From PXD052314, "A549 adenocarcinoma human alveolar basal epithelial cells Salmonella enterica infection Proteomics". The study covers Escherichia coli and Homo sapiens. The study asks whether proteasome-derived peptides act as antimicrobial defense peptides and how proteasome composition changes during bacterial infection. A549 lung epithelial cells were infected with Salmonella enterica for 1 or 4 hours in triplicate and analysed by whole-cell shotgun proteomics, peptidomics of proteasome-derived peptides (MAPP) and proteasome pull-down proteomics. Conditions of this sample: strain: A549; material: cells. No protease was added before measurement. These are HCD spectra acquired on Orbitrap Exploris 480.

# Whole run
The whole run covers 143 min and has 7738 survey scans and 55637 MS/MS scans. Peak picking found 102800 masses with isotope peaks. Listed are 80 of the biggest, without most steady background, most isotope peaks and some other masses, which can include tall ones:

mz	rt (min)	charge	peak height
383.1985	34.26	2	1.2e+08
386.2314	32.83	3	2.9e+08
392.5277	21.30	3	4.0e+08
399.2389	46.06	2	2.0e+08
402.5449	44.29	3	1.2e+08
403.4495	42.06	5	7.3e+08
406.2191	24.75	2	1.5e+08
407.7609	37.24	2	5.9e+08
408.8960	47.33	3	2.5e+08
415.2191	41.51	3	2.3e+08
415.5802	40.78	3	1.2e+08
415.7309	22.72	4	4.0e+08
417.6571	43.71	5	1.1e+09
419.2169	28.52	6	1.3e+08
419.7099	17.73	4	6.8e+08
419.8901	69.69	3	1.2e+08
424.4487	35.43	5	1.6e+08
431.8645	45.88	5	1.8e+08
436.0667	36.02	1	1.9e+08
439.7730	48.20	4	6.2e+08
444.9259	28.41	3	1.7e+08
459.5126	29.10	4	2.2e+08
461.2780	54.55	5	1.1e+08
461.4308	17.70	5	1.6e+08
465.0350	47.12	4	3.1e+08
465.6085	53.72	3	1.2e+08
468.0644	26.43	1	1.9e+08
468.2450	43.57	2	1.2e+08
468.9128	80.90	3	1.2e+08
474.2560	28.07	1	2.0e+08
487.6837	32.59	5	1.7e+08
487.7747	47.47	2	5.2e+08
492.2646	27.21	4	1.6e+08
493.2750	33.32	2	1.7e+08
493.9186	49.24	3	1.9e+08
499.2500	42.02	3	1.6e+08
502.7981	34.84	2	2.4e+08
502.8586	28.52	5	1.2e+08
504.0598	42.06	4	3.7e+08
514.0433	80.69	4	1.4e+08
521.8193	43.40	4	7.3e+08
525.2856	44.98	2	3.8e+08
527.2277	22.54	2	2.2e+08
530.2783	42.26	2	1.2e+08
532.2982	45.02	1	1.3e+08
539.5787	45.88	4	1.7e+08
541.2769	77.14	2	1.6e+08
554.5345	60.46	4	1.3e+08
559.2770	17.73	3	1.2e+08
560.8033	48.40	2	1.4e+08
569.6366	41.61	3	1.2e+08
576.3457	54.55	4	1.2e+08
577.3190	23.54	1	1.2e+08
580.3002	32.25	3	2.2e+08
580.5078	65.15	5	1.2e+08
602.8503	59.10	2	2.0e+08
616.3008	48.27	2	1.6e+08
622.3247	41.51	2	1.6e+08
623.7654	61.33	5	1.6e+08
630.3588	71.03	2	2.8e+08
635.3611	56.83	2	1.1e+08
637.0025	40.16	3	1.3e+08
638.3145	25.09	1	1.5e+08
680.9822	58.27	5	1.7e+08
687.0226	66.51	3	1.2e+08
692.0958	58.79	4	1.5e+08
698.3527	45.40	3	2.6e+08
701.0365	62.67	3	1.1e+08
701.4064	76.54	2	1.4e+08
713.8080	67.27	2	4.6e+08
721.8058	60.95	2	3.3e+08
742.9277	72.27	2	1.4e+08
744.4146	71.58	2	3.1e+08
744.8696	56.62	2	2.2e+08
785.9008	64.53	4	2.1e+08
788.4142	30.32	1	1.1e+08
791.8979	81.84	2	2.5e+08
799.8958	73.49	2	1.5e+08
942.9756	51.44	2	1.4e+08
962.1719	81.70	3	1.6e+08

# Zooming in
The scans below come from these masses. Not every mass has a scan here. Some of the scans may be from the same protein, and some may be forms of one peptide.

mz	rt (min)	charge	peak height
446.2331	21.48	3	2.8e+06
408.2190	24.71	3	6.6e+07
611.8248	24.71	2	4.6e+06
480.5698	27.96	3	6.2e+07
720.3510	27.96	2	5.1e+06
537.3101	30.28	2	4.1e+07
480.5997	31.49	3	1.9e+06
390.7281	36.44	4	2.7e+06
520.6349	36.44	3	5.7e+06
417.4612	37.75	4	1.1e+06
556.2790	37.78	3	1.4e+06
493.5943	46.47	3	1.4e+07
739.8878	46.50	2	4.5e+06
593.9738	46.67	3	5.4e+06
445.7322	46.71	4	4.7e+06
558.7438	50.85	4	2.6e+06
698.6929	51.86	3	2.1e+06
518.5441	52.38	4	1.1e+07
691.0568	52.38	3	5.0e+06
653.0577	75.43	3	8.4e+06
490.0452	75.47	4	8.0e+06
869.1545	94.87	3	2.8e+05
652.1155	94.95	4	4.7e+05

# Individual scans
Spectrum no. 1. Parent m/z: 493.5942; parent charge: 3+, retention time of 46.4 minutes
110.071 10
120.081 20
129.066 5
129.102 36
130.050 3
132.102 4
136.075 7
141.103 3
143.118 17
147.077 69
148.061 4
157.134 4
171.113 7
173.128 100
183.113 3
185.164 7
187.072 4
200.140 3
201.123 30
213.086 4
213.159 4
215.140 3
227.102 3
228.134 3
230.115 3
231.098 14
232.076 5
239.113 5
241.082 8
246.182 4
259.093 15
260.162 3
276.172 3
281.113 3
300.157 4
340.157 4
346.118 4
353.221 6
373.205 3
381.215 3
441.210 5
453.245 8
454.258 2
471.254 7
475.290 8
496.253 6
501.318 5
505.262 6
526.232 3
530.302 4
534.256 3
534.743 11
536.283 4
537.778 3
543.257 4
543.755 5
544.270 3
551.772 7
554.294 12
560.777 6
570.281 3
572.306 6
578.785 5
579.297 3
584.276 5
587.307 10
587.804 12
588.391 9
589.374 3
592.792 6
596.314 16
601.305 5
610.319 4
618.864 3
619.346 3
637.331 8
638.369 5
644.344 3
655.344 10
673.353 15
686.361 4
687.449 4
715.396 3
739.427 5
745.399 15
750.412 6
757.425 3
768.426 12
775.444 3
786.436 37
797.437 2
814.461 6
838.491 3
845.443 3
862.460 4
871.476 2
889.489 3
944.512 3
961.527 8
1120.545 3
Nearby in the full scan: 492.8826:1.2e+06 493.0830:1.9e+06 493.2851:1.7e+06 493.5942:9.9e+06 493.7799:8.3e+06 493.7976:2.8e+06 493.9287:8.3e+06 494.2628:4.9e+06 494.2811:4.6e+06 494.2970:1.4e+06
Peaks accounted for:
147.077,y2
260.162,y3
259.093,b2
534.256,b4
1120.545,b9
560.777,b9++
129.066,y2-H2O
241.082,b2-H2O
644.344,b5-H2O
757.425,b6-H2O
551.772,b9-H2O++
601.305,b10-H2O++
686.361,b12-H2O++
231.098,a2
346.118,internal-NCQ
120.081,F immonium
Likeliest peptide: EEFKKLNCQVIGA [very high, 99%]
Protein: Peroxiredoxin-1 (PRDX1, Q06830)

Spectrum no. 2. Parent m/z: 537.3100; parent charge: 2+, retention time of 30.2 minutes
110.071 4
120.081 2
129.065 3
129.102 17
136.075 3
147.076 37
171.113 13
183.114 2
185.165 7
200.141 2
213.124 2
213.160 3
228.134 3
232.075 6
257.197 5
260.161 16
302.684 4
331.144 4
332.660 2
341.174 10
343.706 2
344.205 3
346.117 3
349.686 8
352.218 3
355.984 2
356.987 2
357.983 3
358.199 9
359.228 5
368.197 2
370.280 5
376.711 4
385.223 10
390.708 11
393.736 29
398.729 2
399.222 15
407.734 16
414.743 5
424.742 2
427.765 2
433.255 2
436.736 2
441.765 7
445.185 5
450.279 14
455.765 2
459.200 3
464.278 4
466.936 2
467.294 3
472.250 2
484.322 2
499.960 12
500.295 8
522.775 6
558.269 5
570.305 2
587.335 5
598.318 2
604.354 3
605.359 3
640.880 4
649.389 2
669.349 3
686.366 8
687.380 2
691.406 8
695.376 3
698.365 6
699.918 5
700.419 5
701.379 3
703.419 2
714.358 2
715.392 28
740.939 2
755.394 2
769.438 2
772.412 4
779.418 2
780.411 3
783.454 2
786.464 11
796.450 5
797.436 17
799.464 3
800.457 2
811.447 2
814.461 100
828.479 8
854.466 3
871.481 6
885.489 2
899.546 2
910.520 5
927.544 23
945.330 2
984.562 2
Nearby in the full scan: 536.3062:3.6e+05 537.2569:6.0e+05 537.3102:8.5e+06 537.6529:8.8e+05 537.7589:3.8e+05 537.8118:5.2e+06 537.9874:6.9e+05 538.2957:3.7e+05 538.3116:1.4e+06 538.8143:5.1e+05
Compared with scan 1, this peptide measures about 405.16 Da lighter. Shared peaks include that scan's y2 and y3. Moved by the same mass, divided by the ion's charge: scan 1's b9 to 715.392 (b6 here), b9++ to 358.199 (b6++ here).
Peaks accounted for:
147.076,y2
260.161,y3
359.228,y4
257.197,b2
370.280,b3
484.322,b4
587.335,b5
715.392,b6
358.199,b6++
814.461,b7
407.734,b7++
927.544,b8
464.278,b8++
984.562,b9
129.065,y2-H2O
467.294,b4-NH3
570.305,b5-NH3
698.365,b6-NH3
349.686,b6-NH3++
796.450,b7-H2O
797.436,b7-NH3
398.729,b7-H2O++
399.222,b7-NH3++
910.520,b8-NH3
455.765,b8-NH3++
786.464,a7
899.546,a8
171.113,internal-IG
185.165,internal-VI-CO
200.141,internal-LN-CO
213.160,internal-VI
228.134,internal-LN
232.075,internal-CQ
331.144,internal-LNC
346.117,internal-NCQ
445.185,internal-NCQV
459.200,internal-LNCQ
Likeliest peptide: KKLNCQVIGA [very high, 99%]
Protein: Peroxiredoxin-1 (PRDX1, Q06830)

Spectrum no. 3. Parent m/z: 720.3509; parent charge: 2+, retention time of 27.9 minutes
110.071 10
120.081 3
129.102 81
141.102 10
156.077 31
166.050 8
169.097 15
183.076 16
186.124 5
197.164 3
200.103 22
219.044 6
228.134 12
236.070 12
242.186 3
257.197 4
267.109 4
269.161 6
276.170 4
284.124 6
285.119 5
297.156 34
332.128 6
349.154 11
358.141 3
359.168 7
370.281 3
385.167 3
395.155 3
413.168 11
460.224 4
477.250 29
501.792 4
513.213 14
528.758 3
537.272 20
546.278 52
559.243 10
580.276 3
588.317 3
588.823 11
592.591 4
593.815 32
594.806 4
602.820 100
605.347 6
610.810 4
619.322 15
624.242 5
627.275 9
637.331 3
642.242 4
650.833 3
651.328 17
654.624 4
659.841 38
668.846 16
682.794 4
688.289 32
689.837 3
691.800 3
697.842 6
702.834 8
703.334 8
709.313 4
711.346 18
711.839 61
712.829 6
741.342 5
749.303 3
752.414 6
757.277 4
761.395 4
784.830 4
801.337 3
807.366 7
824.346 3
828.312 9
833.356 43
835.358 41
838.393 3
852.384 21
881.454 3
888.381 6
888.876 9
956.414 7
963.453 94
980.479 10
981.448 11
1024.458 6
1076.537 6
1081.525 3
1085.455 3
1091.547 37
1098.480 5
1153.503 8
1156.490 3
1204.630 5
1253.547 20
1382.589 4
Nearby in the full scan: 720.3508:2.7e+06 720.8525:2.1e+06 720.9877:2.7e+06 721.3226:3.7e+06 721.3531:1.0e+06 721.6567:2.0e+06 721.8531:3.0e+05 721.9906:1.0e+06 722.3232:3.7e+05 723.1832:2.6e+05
Peaks accounted for:
236.070,y2
349.154,y3
477.250,y4
605.347,y5
752.414,y6
881.454,y7
1081.525,y9
619.322,y10++
359.168,b3
559.243,b5
688.289,b6
835.358,b7
963.453,b8
1091.547,b9
546.278,b9++
1204.630,b10
602.820,b10++
659.841,b11++
219.044,y2-NH3
332.128,y3-NH3
460.224,y4-NH3
588.317,y5-NH3
610.810,y10-NH3++
537.272,b9-H2O++
593.815,b10-H2O++
650.833,b11-H2O++
651.328,b11-NH3++
807.366,a7
711.346,p-H2O++
711.839,p-NH3++
228.134,internal-LN
242.186,internal-KL
257.197,internal-KK
276.170,internal-FK
370.281,internal-KKL
120.081,F immonium
Likeliest peptide: SDRAEEFKKLNC [very high, 99%]
Protein: Peroxiredoxin-1 (PRDX1, Q06830)

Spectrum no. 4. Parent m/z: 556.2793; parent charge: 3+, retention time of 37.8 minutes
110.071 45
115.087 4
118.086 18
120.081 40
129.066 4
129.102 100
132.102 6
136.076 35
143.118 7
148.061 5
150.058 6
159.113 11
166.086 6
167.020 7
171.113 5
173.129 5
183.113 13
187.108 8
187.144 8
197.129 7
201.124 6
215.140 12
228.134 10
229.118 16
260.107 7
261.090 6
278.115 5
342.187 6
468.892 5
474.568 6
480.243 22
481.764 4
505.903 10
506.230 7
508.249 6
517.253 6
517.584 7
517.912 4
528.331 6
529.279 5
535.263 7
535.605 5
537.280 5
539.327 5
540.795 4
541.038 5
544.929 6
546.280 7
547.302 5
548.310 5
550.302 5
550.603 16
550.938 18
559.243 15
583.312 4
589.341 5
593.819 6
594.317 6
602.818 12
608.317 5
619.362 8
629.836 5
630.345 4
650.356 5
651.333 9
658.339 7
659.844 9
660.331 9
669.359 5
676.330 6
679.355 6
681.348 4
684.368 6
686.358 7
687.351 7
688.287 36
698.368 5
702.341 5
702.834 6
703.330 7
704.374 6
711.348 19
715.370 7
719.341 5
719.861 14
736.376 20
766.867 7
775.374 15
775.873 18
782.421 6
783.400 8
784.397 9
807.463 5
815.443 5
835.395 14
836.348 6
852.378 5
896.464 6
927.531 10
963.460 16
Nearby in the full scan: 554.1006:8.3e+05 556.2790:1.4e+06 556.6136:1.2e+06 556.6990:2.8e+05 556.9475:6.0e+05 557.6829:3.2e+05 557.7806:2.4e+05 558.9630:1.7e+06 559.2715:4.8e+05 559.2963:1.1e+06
Compared with scan 3, this peptide measures about 227.13 Da heavier. Recurring here: that scan's b5, b6, b8, b9++, b10++ and b11++. Moved by the same mass: scan 3's y4 to 704.374 (y6 here).
Peaks accounted for:
118.086,y1
704.374,y6
559.243,b5
688.287,b6
963.460,b8
546.280,b9++
602.818,b10++
659.844,b11++
711.348,b12++
775.374,b13++
228.134,y2-H2O
229.118,y2-NH3
687.351,y6-NH3
815.443,y7-NH3
481.764,y8-NH3++
537.280,b9-H2O++
593.819,b10-H2O++
594.317,b10-NH3++
651.333,b11-NH3++
702.341,b12-H2O++
702.834,b12-NH3++
766.867,b13-NH3++
550.603,p-NH3+++
120.081,F immonium
550.938,p-NH3+++ 13C
703.330,b12-NH3++ 13C
775.873,b13++ 13C
Likeliest peptide: SDRAEEFKKLNCQV [very high, 99%]
Protein: Peroxiredoxin-1 (PRDX1, Q06830)

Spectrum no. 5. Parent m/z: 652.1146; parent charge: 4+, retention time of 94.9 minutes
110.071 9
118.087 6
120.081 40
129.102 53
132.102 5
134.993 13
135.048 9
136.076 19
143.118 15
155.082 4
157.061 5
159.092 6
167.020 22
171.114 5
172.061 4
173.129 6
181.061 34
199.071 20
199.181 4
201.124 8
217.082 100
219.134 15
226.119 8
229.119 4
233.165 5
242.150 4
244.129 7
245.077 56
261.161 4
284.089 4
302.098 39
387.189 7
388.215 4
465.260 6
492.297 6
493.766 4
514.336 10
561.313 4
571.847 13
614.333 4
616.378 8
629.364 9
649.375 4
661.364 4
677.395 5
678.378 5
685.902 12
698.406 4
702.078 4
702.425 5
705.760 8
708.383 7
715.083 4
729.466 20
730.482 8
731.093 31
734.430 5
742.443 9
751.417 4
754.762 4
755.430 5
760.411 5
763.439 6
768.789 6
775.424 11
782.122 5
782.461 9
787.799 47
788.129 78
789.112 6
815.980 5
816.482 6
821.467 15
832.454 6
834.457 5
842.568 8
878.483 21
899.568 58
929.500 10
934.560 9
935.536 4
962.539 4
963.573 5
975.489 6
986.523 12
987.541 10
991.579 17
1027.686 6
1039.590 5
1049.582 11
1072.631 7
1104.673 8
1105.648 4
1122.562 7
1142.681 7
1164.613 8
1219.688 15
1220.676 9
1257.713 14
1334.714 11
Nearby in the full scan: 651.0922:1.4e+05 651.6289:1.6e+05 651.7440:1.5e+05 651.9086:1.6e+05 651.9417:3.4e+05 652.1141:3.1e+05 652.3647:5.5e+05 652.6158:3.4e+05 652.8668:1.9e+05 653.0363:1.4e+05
Peaks accounted for:
118.087,y1
219.134,y2
616.378,y5
729.466,y6
899.568,y8
514.336,y9++
1142.681,y10
571.847,y10++
1257.713,y11
629.364,y11++
685.902,y12++
742.443,y13++
815.980,y14++
702.078,y18+++
731.093,y19+++
768.789,y20+++
787.799,y21+++
245.077,b2
302.098,b3
975.489,b9
1122.562,b10
201.124,y2-H2O
677.395,y12-NH3++
284.089,b3-H2O
986.523,b18-H2O++
217.082,a2
143.118,internal-GI-CO
171.114,internal-GI
229.119,internal-ID
233.165,internal-LF-CO
242.150,internal-QI
244.129,internal-DK
261.161,internal-LF
387.189,internal-EGIS
120.081,F immonium
788.129,y21+++ 13C
816.482,y14++ 13C
Likeliest peptide: DEGISFRGLFIIDDKGILRQITV [very high, 99%]
Protein: Peroxiredoxin-1 (PRDX1, Q06830)

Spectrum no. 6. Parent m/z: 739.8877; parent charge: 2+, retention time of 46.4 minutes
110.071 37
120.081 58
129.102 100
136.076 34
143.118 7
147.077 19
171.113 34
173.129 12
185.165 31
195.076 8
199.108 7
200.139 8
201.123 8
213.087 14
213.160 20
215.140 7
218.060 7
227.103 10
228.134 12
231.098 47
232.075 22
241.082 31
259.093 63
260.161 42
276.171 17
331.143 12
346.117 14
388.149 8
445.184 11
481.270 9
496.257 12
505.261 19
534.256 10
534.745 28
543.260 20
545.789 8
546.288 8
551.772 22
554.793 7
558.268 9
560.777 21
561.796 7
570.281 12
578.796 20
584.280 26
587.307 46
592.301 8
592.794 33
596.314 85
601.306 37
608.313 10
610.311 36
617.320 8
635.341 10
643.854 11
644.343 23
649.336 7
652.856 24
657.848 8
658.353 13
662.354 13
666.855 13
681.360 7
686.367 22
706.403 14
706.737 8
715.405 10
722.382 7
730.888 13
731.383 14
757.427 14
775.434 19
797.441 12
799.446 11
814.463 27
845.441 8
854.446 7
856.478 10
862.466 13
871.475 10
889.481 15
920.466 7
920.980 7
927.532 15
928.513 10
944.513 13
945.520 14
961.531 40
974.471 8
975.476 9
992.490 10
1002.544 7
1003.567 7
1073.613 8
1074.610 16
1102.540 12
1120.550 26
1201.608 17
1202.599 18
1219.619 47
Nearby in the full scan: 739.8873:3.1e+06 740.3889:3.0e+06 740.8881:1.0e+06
Same neutral mass as scan 1, in a different charge state and at about the same time. Shared peaks include that scan's b2, b4, b9, b9++, y2 and y3.
Peaks accounted for:
147.077,y2
260.161,y3
945.520,y9
1073.613,y10
259.093,b2
534.256,b4
662.354,b5
775.434,b6
889.481,b7
992.490,b8
1120.550,b9
560.777,b9++
1219.619,b10
610.311,b10++
666.855,b11++
241.082,b2-H2O
388.149,b3-H2O
644.343,b5-H2O
757.427,b6-H2O
871.475,b7-H2O
974.471,b8-H2O
1102.540,b9-H2O
551.772,b9-H2O++
1201.608,b10-H2O
1202.599,b10-NH3
601.306,b10-H2O++
657.848,b11-H2O++
686.367,b12-H2O++
231.098,a2
730.888,p-H2O++
731.383,p-NH3++
331.143,internal-LNC
346.117,internal-NCQ
445.184,internal-NCQV
120.081,F immonium
975.476,b8-H2O 13C
Likeliest peptide: EEFKKLNCQVIGA [very high, 99%]
Protein: Peroxiredoxin-1 (PRDX1, Q06830)

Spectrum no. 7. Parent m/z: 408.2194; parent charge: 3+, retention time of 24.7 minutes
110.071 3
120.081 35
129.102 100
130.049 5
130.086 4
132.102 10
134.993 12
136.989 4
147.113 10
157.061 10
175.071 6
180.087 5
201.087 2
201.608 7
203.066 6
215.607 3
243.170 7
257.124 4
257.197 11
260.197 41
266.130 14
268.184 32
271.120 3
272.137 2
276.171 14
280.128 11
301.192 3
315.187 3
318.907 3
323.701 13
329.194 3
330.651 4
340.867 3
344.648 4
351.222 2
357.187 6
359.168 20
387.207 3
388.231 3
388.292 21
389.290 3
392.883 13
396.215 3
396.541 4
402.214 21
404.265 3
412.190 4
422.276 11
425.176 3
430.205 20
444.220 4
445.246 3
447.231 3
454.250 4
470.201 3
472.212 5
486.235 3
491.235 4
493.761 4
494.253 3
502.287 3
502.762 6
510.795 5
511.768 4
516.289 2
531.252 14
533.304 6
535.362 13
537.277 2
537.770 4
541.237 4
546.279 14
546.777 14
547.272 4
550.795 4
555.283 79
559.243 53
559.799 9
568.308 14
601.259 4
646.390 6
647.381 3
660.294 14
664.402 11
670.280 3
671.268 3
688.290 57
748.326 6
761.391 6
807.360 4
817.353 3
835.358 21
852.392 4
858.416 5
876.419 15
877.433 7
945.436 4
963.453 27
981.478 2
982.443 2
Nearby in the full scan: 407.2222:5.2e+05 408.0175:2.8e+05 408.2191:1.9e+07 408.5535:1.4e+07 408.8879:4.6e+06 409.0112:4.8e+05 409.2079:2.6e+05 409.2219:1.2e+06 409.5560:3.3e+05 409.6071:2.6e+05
Relative to scan 3, the neutral mass is about 217.05 Da lighter. The peaks in common include scan 3's b3, b5, b6, b7, b8 and b9++. Shifted by that mass: that scan's y3 to 132.102 (y1 here), y4 to 260.197 (y2 here), y5 to 388.292 (y3 here), y6 to 535.362 (y4 here), y7 to 664.402 (y5 here).
Peaks accounted for:
132.102,y1
260.197,y2
388.292,y3
535.362,y4
268.184,y4++
664.402,y5
510.795,y8++
340.867,y8+++
568.308,y9++
203.066,b2
359.168,b3
180.087,b3++
430.205,b4
215.607,b4++
559.243,b5
280.128,b5++
688.290,b6
344.648,b6++
835.358,b7
963.453,b8
546.279,b9++
243.170,y2-NH3
646.390,y5-H2O
647.381,y5-NH3
323.701,y5-H2O++
502.287,y8-NH3++
559.799,y9-NH3++
412.190,b4-H2O
541.237,b5-H2O
271.120,b5-H2O++
670.280,b6-H2O
671.268,b6-NH3
817.353,b7-H2O
945.436,b8-H2O
537.277,b9-H2O++
537.770,b9-NH3++
175.071,a2
531.252,a5
660.294,a6
807.360,a7
402.214,p-H2O+++
201.087,internal-AE
257.197,internal-KK
272.137,internal-DR
276.171,internal-FK
357.187,internal-RAE
404.265,internal-FKK
472.212,internal-DRAE
486.235,internal-RAEE
533.304,internal-EFKK
120.081,F immonium
546.777,b9++ 13C
Likeliest peptide: SDRAEEFKKL [very high, 99%]
Protein: Peroxiredoxin-1 (PRDX1, Q06830)

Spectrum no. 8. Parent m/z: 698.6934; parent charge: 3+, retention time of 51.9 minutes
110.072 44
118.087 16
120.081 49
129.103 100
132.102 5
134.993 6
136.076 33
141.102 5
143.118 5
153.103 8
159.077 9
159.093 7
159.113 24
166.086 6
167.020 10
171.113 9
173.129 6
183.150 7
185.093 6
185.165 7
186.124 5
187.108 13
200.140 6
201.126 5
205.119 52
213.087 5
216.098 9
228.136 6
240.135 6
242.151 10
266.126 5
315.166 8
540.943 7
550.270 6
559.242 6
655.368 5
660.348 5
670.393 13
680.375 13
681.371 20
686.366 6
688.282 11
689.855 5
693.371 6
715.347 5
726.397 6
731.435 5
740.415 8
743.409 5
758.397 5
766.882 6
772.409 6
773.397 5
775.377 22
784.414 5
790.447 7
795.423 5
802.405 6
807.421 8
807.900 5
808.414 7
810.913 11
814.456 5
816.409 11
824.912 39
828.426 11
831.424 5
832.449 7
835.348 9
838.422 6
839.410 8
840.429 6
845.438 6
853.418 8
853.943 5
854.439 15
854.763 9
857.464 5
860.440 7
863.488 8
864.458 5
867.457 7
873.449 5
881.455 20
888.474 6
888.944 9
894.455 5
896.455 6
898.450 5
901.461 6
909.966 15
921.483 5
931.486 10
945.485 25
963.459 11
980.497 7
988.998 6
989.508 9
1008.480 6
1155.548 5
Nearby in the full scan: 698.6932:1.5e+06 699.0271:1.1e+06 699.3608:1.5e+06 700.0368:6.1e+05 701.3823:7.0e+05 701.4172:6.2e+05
Compared with scan 4, the neutral mass is about 427.24 Da heavier. Recurring here: that scan's b5, b8, b13++ and y1.
Peaks accounted for:
118.087,y1
205.119,y2
559.242,b5
963.459,b8
775.377,b13++
824.912,b14++
881.455,b15++
909.966,b16++
945.485,b17++
988.998,b18++
187.108,y2-H2O
315.166,y4-H2O
758.397,y8-H2O
216.098,internal-GAS
242.151,internal-IGA
120.081,F immonium
989.508,b18++ 13C
Likeliest peptide: SDRAEEFKKLNCQVIGASV [very high, 99%]
Protein: Peroxiredoxin-1 (PRDX1, Q06830)

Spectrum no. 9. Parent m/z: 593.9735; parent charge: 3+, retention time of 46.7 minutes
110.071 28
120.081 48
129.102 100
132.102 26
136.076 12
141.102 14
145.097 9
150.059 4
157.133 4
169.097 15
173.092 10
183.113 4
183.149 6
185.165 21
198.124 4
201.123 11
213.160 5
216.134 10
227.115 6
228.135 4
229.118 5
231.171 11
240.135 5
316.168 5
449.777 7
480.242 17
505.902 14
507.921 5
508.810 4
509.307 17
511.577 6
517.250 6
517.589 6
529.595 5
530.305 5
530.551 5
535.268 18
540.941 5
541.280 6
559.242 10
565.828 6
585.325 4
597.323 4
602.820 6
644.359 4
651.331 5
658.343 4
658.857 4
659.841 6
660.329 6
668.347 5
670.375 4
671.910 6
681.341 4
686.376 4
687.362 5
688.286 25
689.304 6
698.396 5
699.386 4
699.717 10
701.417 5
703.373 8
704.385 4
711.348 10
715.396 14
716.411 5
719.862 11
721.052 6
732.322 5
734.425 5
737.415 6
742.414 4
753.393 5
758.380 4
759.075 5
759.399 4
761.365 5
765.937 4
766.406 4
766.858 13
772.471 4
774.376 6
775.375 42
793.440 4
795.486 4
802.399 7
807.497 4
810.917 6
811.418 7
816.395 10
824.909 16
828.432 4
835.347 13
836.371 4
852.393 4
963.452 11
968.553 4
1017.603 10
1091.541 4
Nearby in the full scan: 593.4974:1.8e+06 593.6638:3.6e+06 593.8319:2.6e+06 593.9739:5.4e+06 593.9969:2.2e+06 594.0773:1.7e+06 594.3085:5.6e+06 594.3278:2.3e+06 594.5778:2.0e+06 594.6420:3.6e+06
Relative to scan 4, this peptide measures about 113.08 Da heavier. Shared peaks include that scan's b5, b6, b8, b10++, b11++, b12++ and b13++. Moved by the same mass: scan 4's y1 to 231.171 (y2 here).
Peaks accounted for:
132.102,y1
231.171,y2
559.242,b5
688.286,b6
835.347,b7
963.452,b8
1091.541,b9
602.820,b10++
659.841,b11++
711.348,b12++
775.375,b13++
824.909,b14++
213.160,y2-H2O
651.331,b11-NH3++
766.858,b13-NH3++
816.395,b14-NH3++
120.081,F immonium
Likeliest peptide: SDRAEEFKKLNCQVI [very high, 99%]
Protein: Peroxiredoxin-1 (PRDX1, Q06830)

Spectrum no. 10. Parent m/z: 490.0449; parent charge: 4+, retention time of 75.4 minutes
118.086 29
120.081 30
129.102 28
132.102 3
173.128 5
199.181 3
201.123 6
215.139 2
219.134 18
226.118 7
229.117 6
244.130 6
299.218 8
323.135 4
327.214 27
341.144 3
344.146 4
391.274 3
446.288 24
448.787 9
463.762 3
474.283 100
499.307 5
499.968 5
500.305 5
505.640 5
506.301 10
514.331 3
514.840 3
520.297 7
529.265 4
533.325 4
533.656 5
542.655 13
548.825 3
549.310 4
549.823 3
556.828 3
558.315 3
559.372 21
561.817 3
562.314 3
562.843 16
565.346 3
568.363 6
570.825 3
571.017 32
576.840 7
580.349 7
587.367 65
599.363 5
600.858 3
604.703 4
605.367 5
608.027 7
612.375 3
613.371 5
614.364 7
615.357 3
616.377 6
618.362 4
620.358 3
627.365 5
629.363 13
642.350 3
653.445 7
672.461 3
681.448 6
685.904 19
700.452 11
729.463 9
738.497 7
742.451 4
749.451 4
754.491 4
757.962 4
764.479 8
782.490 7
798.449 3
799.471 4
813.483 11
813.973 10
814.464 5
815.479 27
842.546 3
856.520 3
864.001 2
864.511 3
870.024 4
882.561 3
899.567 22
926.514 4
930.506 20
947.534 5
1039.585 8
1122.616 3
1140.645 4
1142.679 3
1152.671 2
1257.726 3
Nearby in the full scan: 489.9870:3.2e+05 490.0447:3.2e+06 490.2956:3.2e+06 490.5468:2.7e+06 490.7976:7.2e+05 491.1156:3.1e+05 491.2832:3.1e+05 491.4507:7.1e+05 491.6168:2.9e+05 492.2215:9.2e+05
Relative to scan 5, this peptide measures about 648.28 Da lighter. Recurring here: that scan's y6, y8, y9++, y10, y11, y11++, y12++ and y13++. Moved by the same mass: that scan's b9 to 327.214 (b3 here), b10 to 474.283 (b4 here).
Peaks accounted for:
118.086,y1
219.134,y2
616.377,y5
729.463,y6
842.546,y7
899.567,y8
514.331,y9++
1142.679,y10
1257.726,y11
629.363,y11++
685.904,y12++
742.451,y13++
327.214,b3
474.283,b4
587.367,b5
700.452,b6
815.479,b7
930.506,b8
558.315,b10++
749.451,b13++
499.968,b13+++
813.483,b14++
542.655,b14+++
870.024,b15++
580.349,b15+++
201.123,y2-H2O
562.843,y10-H2O++
620.358,y11-H2O++
864.001,y15-NH3++
798.449,b7-NH3
549.310,b10-H2O++
299.218,a3
446.288,a4
559.372,a5
672.461,a6
215.139,internal-IT
229.117,internal-ID
244.130,internal-DK
344.146,internal-IDD
120.081,F immonium
500.305,b13+++ 13C
Likeliest peptide: RGLFIIDDKGILRQITV [very high, 99%]
Protein: Peroxiredoxin-1 (PRDX1, Q06830)

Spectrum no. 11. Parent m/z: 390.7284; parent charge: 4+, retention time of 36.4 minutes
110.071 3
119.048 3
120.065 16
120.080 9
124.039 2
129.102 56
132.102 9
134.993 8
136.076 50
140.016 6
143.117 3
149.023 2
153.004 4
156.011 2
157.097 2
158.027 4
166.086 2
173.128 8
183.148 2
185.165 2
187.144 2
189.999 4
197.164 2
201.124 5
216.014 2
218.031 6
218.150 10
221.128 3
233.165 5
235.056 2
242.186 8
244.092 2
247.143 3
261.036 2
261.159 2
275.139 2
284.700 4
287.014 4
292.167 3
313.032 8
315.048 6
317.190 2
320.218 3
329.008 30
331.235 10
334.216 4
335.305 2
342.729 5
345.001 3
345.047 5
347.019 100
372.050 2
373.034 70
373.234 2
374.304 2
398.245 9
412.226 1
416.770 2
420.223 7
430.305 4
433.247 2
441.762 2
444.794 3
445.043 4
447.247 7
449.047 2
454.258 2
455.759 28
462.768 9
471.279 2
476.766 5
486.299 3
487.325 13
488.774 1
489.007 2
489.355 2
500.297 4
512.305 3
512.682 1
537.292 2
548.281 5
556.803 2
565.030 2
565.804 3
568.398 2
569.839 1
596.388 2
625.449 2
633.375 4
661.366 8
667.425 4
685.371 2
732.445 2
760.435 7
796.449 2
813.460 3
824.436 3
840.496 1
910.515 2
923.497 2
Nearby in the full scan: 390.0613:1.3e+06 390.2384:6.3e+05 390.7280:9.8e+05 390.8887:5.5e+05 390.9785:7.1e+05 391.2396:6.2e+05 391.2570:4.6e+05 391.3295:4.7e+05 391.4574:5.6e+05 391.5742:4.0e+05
Peaks accounted for:
218.150,y2
331.235,y3
430.305,y4
487.325,y5
447.247,y8++
596.388,b5
667.425,b6
334.216,b6++
398.245,b7++
910.515,b8
455.759,b8++
537.292,b9++
565.804,b10++
201.124,y2-NH3
317.190,y6-NH3++
556.803,b10-H2O++
568.398,a5
433.247,internal-YGVL
136.076,Y immonium
Likeliest peptide: PKRTIAQDYGVLKA [very high, 99%]
Protein: Peroxiredoxin-1 (PRDX1, Q06830)

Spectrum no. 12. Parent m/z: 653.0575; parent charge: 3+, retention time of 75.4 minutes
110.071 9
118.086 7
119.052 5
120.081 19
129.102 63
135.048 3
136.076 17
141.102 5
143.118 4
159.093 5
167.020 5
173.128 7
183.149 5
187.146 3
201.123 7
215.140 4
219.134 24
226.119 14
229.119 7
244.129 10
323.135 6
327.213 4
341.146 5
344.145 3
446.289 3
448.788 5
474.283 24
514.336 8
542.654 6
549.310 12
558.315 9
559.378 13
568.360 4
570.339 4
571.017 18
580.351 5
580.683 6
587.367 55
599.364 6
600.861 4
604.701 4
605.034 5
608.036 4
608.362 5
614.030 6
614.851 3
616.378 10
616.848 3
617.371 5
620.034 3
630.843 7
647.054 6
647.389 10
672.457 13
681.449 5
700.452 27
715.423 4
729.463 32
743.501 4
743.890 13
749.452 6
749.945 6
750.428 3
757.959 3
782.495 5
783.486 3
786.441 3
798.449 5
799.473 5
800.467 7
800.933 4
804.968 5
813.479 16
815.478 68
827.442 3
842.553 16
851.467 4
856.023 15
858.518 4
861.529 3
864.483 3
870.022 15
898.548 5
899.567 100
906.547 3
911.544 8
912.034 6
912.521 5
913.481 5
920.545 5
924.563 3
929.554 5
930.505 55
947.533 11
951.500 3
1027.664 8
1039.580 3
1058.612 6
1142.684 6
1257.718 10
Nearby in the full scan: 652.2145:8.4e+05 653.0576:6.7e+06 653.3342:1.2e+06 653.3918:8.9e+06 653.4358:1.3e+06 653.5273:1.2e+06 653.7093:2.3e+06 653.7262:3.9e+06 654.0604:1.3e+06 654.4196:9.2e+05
Same neutral mass as scan 10, in a different charge state and at about the same time. The peaks in common include that scan's y2, y5, y6, y7, y8, y9++, y10 and y11.
Peaks accounted for:
118.086,y1
219.134,y2
616.378,y5
729.463,y6
842.553,y7
899.567,y8
1027.664,y9
514.336,y9++
1142.684,y10
1257.718,y11
327.213,b3
474.283,b4
587.367,b5
700.452,b6
815.478,b7
930.505,b8
558.315,b10++
614.851,b11++
749.452,b13++
813.479,b14++
870.022,b15++
920.545,b16++
201.123,y2-H2O
570.339,b5-NH3
798.449,b7-NH3
913.481,b8-NH3
549.310,b10-H2O++
804.968,b14-NH3++
911.544,b16-H2O++
912.034,b16-NH3++
446.289,a4
672.457,a6
647.054,p-H2O+++
647.389,p-NH3+++
187.146,internal-IT-CO
215.140,internal-IT
229.119,internal-ID
244.129,internal-DK
344.145,internal-IDD
120.081,F immonium
Likeliest peptide: RGLFIIDDKGILRQITV [very high, 99%]
Protein: Peroxiredoxin-1 (PRDX1, Q06830)

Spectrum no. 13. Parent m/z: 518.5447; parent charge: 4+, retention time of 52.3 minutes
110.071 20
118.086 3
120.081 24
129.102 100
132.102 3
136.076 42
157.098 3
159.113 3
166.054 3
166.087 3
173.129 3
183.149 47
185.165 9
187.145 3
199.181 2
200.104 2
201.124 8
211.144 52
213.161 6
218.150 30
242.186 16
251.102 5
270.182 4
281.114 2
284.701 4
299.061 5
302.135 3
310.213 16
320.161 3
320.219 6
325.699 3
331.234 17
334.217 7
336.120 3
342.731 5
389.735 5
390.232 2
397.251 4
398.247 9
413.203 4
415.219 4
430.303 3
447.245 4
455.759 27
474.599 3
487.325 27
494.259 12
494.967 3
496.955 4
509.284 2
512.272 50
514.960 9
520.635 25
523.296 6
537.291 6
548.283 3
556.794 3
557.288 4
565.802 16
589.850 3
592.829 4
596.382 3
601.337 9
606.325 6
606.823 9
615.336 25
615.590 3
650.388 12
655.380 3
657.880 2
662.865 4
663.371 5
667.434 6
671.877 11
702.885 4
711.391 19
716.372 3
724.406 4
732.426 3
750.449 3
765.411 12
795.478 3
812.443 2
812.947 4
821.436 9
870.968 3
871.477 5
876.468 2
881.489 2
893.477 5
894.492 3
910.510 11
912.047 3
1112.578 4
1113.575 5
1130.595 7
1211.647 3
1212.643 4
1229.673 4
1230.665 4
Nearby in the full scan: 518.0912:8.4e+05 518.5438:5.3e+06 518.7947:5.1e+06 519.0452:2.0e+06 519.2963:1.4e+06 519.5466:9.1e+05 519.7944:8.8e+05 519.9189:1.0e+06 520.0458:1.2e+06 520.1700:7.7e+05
Compared with scan 11, the neutral mass is about 511.27 Da heavier. The peaks in common include scan 11's y2, y3, y4, y5 and y8++. Moved by the same mass, divided by the ion's charge: that scan's b6++ to 589.850 (b11++ here), b8++ to 711.391 (b13++ here), b10++ to 821.436 (b15++ here).
Peaks accounted for:
218.150,y2
331.234,y3
430.303,y4
487.325,y5
650.388,y6
325.699,y6++
765.411,y7
893.477,y8
447.245,y8++
520.635,y14+++
211.144,b2
310.213,b3
512.272,b5
589.850,b11++
711.391,b13++
474.599,b13+++
821.436,b15++
870.968,b16++
201.124,y2-NH3
494.259,b5-H2O
702.885,b13-NH3++
183.149,a2
129.102,internal-GV-CO
157.098,internal-GV
185.165,internal-LV-CO
200.104,internal-AQ
213.161,internal-LV
242.186,internal-LK
270.182,internal-GVL
302.135,internal-VSD
320.161,internal-YGV
336.120,internal-DYG
415.219,internal-LVSD
136.076,Y immonium
871.477,b16++ 13C
Likeliest peptide: PLVSDPKRTIAQDYGVLKA [very high, 99%]
Protein: Peroxiredoxin-1 (PRDX1, Q06830)

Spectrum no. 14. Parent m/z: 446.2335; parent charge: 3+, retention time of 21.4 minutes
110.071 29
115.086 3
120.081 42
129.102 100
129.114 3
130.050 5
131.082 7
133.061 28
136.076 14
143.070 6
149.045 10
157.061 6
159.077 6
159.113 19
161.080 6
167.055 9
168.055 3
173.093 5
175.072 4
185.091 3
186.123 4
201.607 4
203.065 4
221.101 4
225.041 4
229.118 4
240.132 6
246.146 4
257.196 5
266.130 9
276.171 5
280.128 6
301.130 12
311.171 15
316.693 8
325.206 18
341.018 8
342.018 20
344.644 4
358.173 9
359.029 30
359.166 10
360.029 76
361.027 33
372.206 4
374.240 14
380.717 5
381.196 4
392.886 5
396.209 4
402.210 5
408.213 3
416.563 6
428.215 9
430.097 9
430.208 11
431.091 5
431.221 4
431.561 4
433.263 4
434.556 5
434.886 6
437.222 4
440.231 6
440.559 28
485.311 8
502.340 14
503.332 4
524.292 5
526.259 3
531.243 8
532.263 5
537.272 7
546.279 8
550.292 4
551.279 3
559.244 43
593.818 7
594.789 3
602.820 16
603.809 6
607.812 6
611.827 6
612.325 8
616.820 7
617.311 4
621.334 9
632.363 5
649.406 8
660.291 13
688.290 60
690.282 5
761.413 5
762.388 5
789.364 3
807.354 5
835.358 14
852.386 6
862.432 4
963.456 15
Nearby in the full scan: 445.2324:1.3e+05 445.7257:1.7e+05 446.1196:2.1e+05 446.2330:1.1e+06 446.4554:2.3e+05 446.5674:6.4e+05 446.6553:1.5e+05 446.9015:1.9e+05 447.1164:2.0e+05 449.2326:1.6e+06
Compared with scan 3, this peptide measures about 103.01 Da lighter. Shared peaks include that scan's b3, b5, b6, b7, b8, b9++ and b10++. Shifted by that mass: scan 3's y2 to 133.061 (y1 here), y3 to 246.146 (y2 here), y4 to 374.240 (y3 here), y5 to 502.340 (y4 here), y6 to 649.406 (y5 here).
Peaks accounted for:
133.061,y1
246.146,y2
374.240,y3
502.340,y4
649.406,y5
325.206,y5++
203.065,b2
359.166,b3
430.208,b4
559.244,b5
280.128,b5++
688.290,b6
344.644,b6++
835.358,b7
963.456,b8
546.279,b9++
602.820,b10++
229.118,y2-NH3
485.311,y4-NH3
316.693,y5-NH3++
761.413,y6-NH3
380.717,y6-H2O++
616.820,y10-NH3++
537.272,b9-H2O++
593.818,b10-H2O++
175.072,a2
402.210,a4
660.291,a6
440.231,p-H2O+++
440.559,p-NH3+++
120.081,F immonium
129.114,R immonium
Likeliest peptide: SDRAEEFKKLN [very high, 99%]
Protein: Peroxiredoxin-1 (PRDX1, Q06830)

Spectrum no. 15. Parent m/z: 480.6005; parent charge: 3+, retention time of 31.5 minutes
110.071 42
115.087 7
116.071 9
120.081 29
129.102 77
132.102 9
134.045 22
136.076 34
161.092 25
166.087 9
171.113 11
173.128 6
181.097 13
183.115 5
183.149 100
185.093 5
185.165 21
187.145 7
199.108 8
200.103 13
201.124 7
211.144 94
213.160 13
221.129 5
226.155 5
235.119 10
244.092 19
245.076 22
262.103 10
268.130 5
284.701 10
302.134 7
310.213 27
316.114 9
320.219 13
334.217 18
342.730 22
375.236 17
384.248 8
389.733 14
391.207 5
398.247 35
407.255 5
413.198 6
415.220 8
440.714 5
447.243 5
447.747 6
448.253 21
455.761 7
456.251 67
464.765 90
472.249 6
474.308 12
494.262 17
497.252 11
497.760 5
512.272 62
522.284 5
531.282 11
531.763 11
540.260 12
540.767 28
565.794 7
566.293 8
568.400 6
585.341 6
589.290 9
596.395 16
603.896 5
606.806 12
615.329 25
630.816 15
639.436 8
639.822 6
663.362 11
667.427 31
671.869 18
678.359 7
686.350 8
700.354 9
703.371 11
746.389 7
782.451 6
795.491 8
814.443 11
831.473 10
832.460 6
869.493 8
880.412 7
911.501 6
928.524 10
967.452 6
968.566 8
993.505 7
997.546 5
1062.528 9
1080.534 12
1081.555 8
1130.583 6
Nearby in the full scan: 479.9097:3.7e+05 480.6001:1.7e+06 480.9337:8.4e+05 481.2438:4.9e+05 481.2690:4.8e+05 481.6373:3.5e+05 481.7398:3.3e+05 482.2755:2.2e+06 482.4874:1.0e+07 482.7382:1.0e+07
Compared with scan 13, the neutral mass is about 631.37 Da lighter. Recurring here: that scan's b2, b3 and b5. Shifted by that mass: scan 13's y7 to 134.045 (y1 here), y8 to 262.103 (y2 here).
Peaks accounted for:
134.045,y1
262.103,y2
703.371,y6
831.473,y7
928.524,y8
464.765,y8++
522.284,y9++
1130.583,y10
565.794,y10++
615.329,y11++
671.869,y12++
448.253,y12+++
211.144,b2
310.213,b3
512.272,b5
244.092,y2-H2O
245.076,y2-NH3
316.114,y3-NH3
686.350,y6-NH3
814.443,y7-NH3
911.501,y8-NH3
455.761,y8-H2O++
456.251,y8-NH3++
663.362,y12-NH3++
494.262,b5-H2O
183.149,a2
185.165,internal-LV-CO
200.103,internal-AQ
213.160,internal-LV
226.155,internal-PK
302.134,internal-VSD
415.220,internal-LVSD
667.427,internal-PKRTIA
566.293,y10++ 13C
Likeliest peptide: PLVSDPKRTIAQD [very high, 99%]
Protein: Peroxiredoxin-1 (PRDX1, Q06830)

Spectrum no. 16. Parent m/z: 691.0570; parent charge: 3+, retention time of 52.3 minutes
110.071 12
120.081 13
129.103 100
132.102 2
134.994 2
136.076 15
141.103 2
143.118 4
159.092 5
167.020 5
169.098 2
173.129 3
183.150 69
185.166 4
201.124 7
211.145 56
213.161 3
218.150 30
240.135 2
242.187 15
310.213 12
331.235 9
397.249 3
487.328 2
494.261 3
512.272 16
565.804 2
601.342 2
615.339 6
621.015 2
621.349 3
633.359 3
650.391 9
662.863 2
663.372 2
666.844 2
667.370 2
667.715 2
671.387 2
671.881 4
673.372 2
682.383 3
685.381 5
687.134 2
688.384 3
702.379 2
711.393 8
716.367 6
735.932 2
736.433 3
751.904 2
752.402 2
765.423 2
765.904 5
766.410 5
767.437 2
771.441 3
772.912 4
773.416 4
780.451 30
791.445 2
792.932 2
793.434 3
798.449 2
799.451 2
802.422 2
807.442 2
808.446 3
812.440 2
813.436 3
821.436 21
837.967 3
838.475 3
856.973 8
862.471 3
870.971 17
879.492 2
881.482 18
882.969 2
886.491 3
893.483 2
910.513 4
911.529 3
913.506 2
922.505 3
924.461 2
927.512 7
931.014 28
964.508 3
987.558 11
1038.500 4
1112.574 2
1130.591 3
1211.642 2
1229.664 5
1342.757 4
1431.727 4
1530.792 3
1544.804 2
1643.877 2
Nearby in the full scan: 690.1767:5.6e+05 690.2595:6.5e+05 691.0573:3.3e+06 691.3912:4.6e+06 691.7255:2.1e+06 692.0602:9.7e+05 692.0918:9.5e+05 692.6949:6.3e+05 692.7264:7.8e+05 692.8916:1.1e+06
Same neutral mass as scan 13, in a different charge state and at about the same time. Shared peaks include scan 13's b15++, b16++, y2, y3, y5, y6, y7 and y8.
Peaks accounted for:
218.150,y2
331.235,y3
487.328,y5
650.391,y6
765.423,y7
893.483,y8
964.508,y9
780.451,y14++
837.967,y15++
881.482,y16++
931.014,y17++
621.015,y17+++
987.558,y18++
211.145,b2
310.213,b3
397.249,b4
512.272,b5
711.393,b13++
792.932,b14++
821.436,b15++
870.971,b16++
927.512,b17++
201.124,y2-NH3
633.359,y6-NH3
771.441,y14-H2O++
922.505,y17-NH3++
494.261,b5-H2O
183.150,a2
685.381,p-NH3+++
185.166,internal-LV-CO
213.161,internal-LV
242.187,internal-LK
136.076,Y immonium
621.349,y17+++ 13C
793.434,b14++ 13C
838.475,y15++ 13C
Likeliest peptide: PLVSDPKRTIAQDYGVLKA [very high, 99%]
Protein: Peroxiredoxin-1 (PRDX1, Q06830)

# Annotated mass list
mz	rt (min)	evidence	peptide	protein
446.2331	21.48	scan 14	SDRAEEFKKLN	PRDX1
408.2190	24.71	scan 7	SDRAEEFKKL	PRDX1
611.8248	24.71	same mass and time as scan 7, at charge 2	SDRAEEFKKL	PRDX1
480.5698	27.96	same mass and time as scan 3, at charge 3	SDRAEEFKKLNC	PRDX1
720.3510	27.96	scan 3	SDRAEEFKKLNC	PRDX1
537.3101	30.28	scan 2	KKLNCQVIGA	PRDX1
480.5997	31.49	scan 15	PLVSDPKRTIAQD	PRDX1
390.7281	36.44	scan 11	PKRTIAQDYGVLKA	PRDX1
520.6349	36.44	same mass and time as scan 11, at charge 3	PKRTIAQDYGVLKA	PRDX1
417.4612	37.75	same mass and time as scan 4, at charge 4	SDRAEEFKKLNCQV	PRDX1
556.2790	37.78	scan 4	SDRAEEFKKLNCQV	PRDX1
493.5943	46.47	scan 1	EEFKKLNCQVIGA	PRDX1
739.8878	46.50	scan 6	EEFKKLNCQVIGA	PRDX1
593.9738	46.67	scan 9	SDRAEEFKKLNCQVI	PRDX1
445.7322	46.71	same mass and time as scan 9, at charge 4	SDRAEEFKKLNCQVI	PRDX1
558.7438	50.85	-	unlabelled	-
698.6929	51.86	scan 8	SDRAEEFKKLNCQVIGASV	PRDX1
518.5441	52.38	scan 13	PLVSDPKRTIAQDYGVLKA	PRDX1
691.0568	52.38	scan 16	PLVSDPKRTIAQDYGVLKA	PRDX1
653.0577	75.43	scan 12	RGLFIIDDKGILRQITV	PRDX1
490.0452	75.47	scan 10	RGLFIIDDKGILRQITV	PRDX1
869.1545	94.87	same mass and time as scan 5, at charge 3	DEGISFRGLFIIDDKGILRQITV	PRDX1
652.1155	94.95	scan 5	DEGISFRGLFIIDDKGILRQITV	PRDX1

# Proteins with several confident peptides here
- Scans 1, 2, 3, 4, 5, 6, 7, 8, 9, 10, 11, 12, 13, 14, 15 and 16: 13 peptides of Peroxiredoxin-1 (PRDX1, Q06830). These scans cover residues 60-78 and 103-144 of its 199 residues.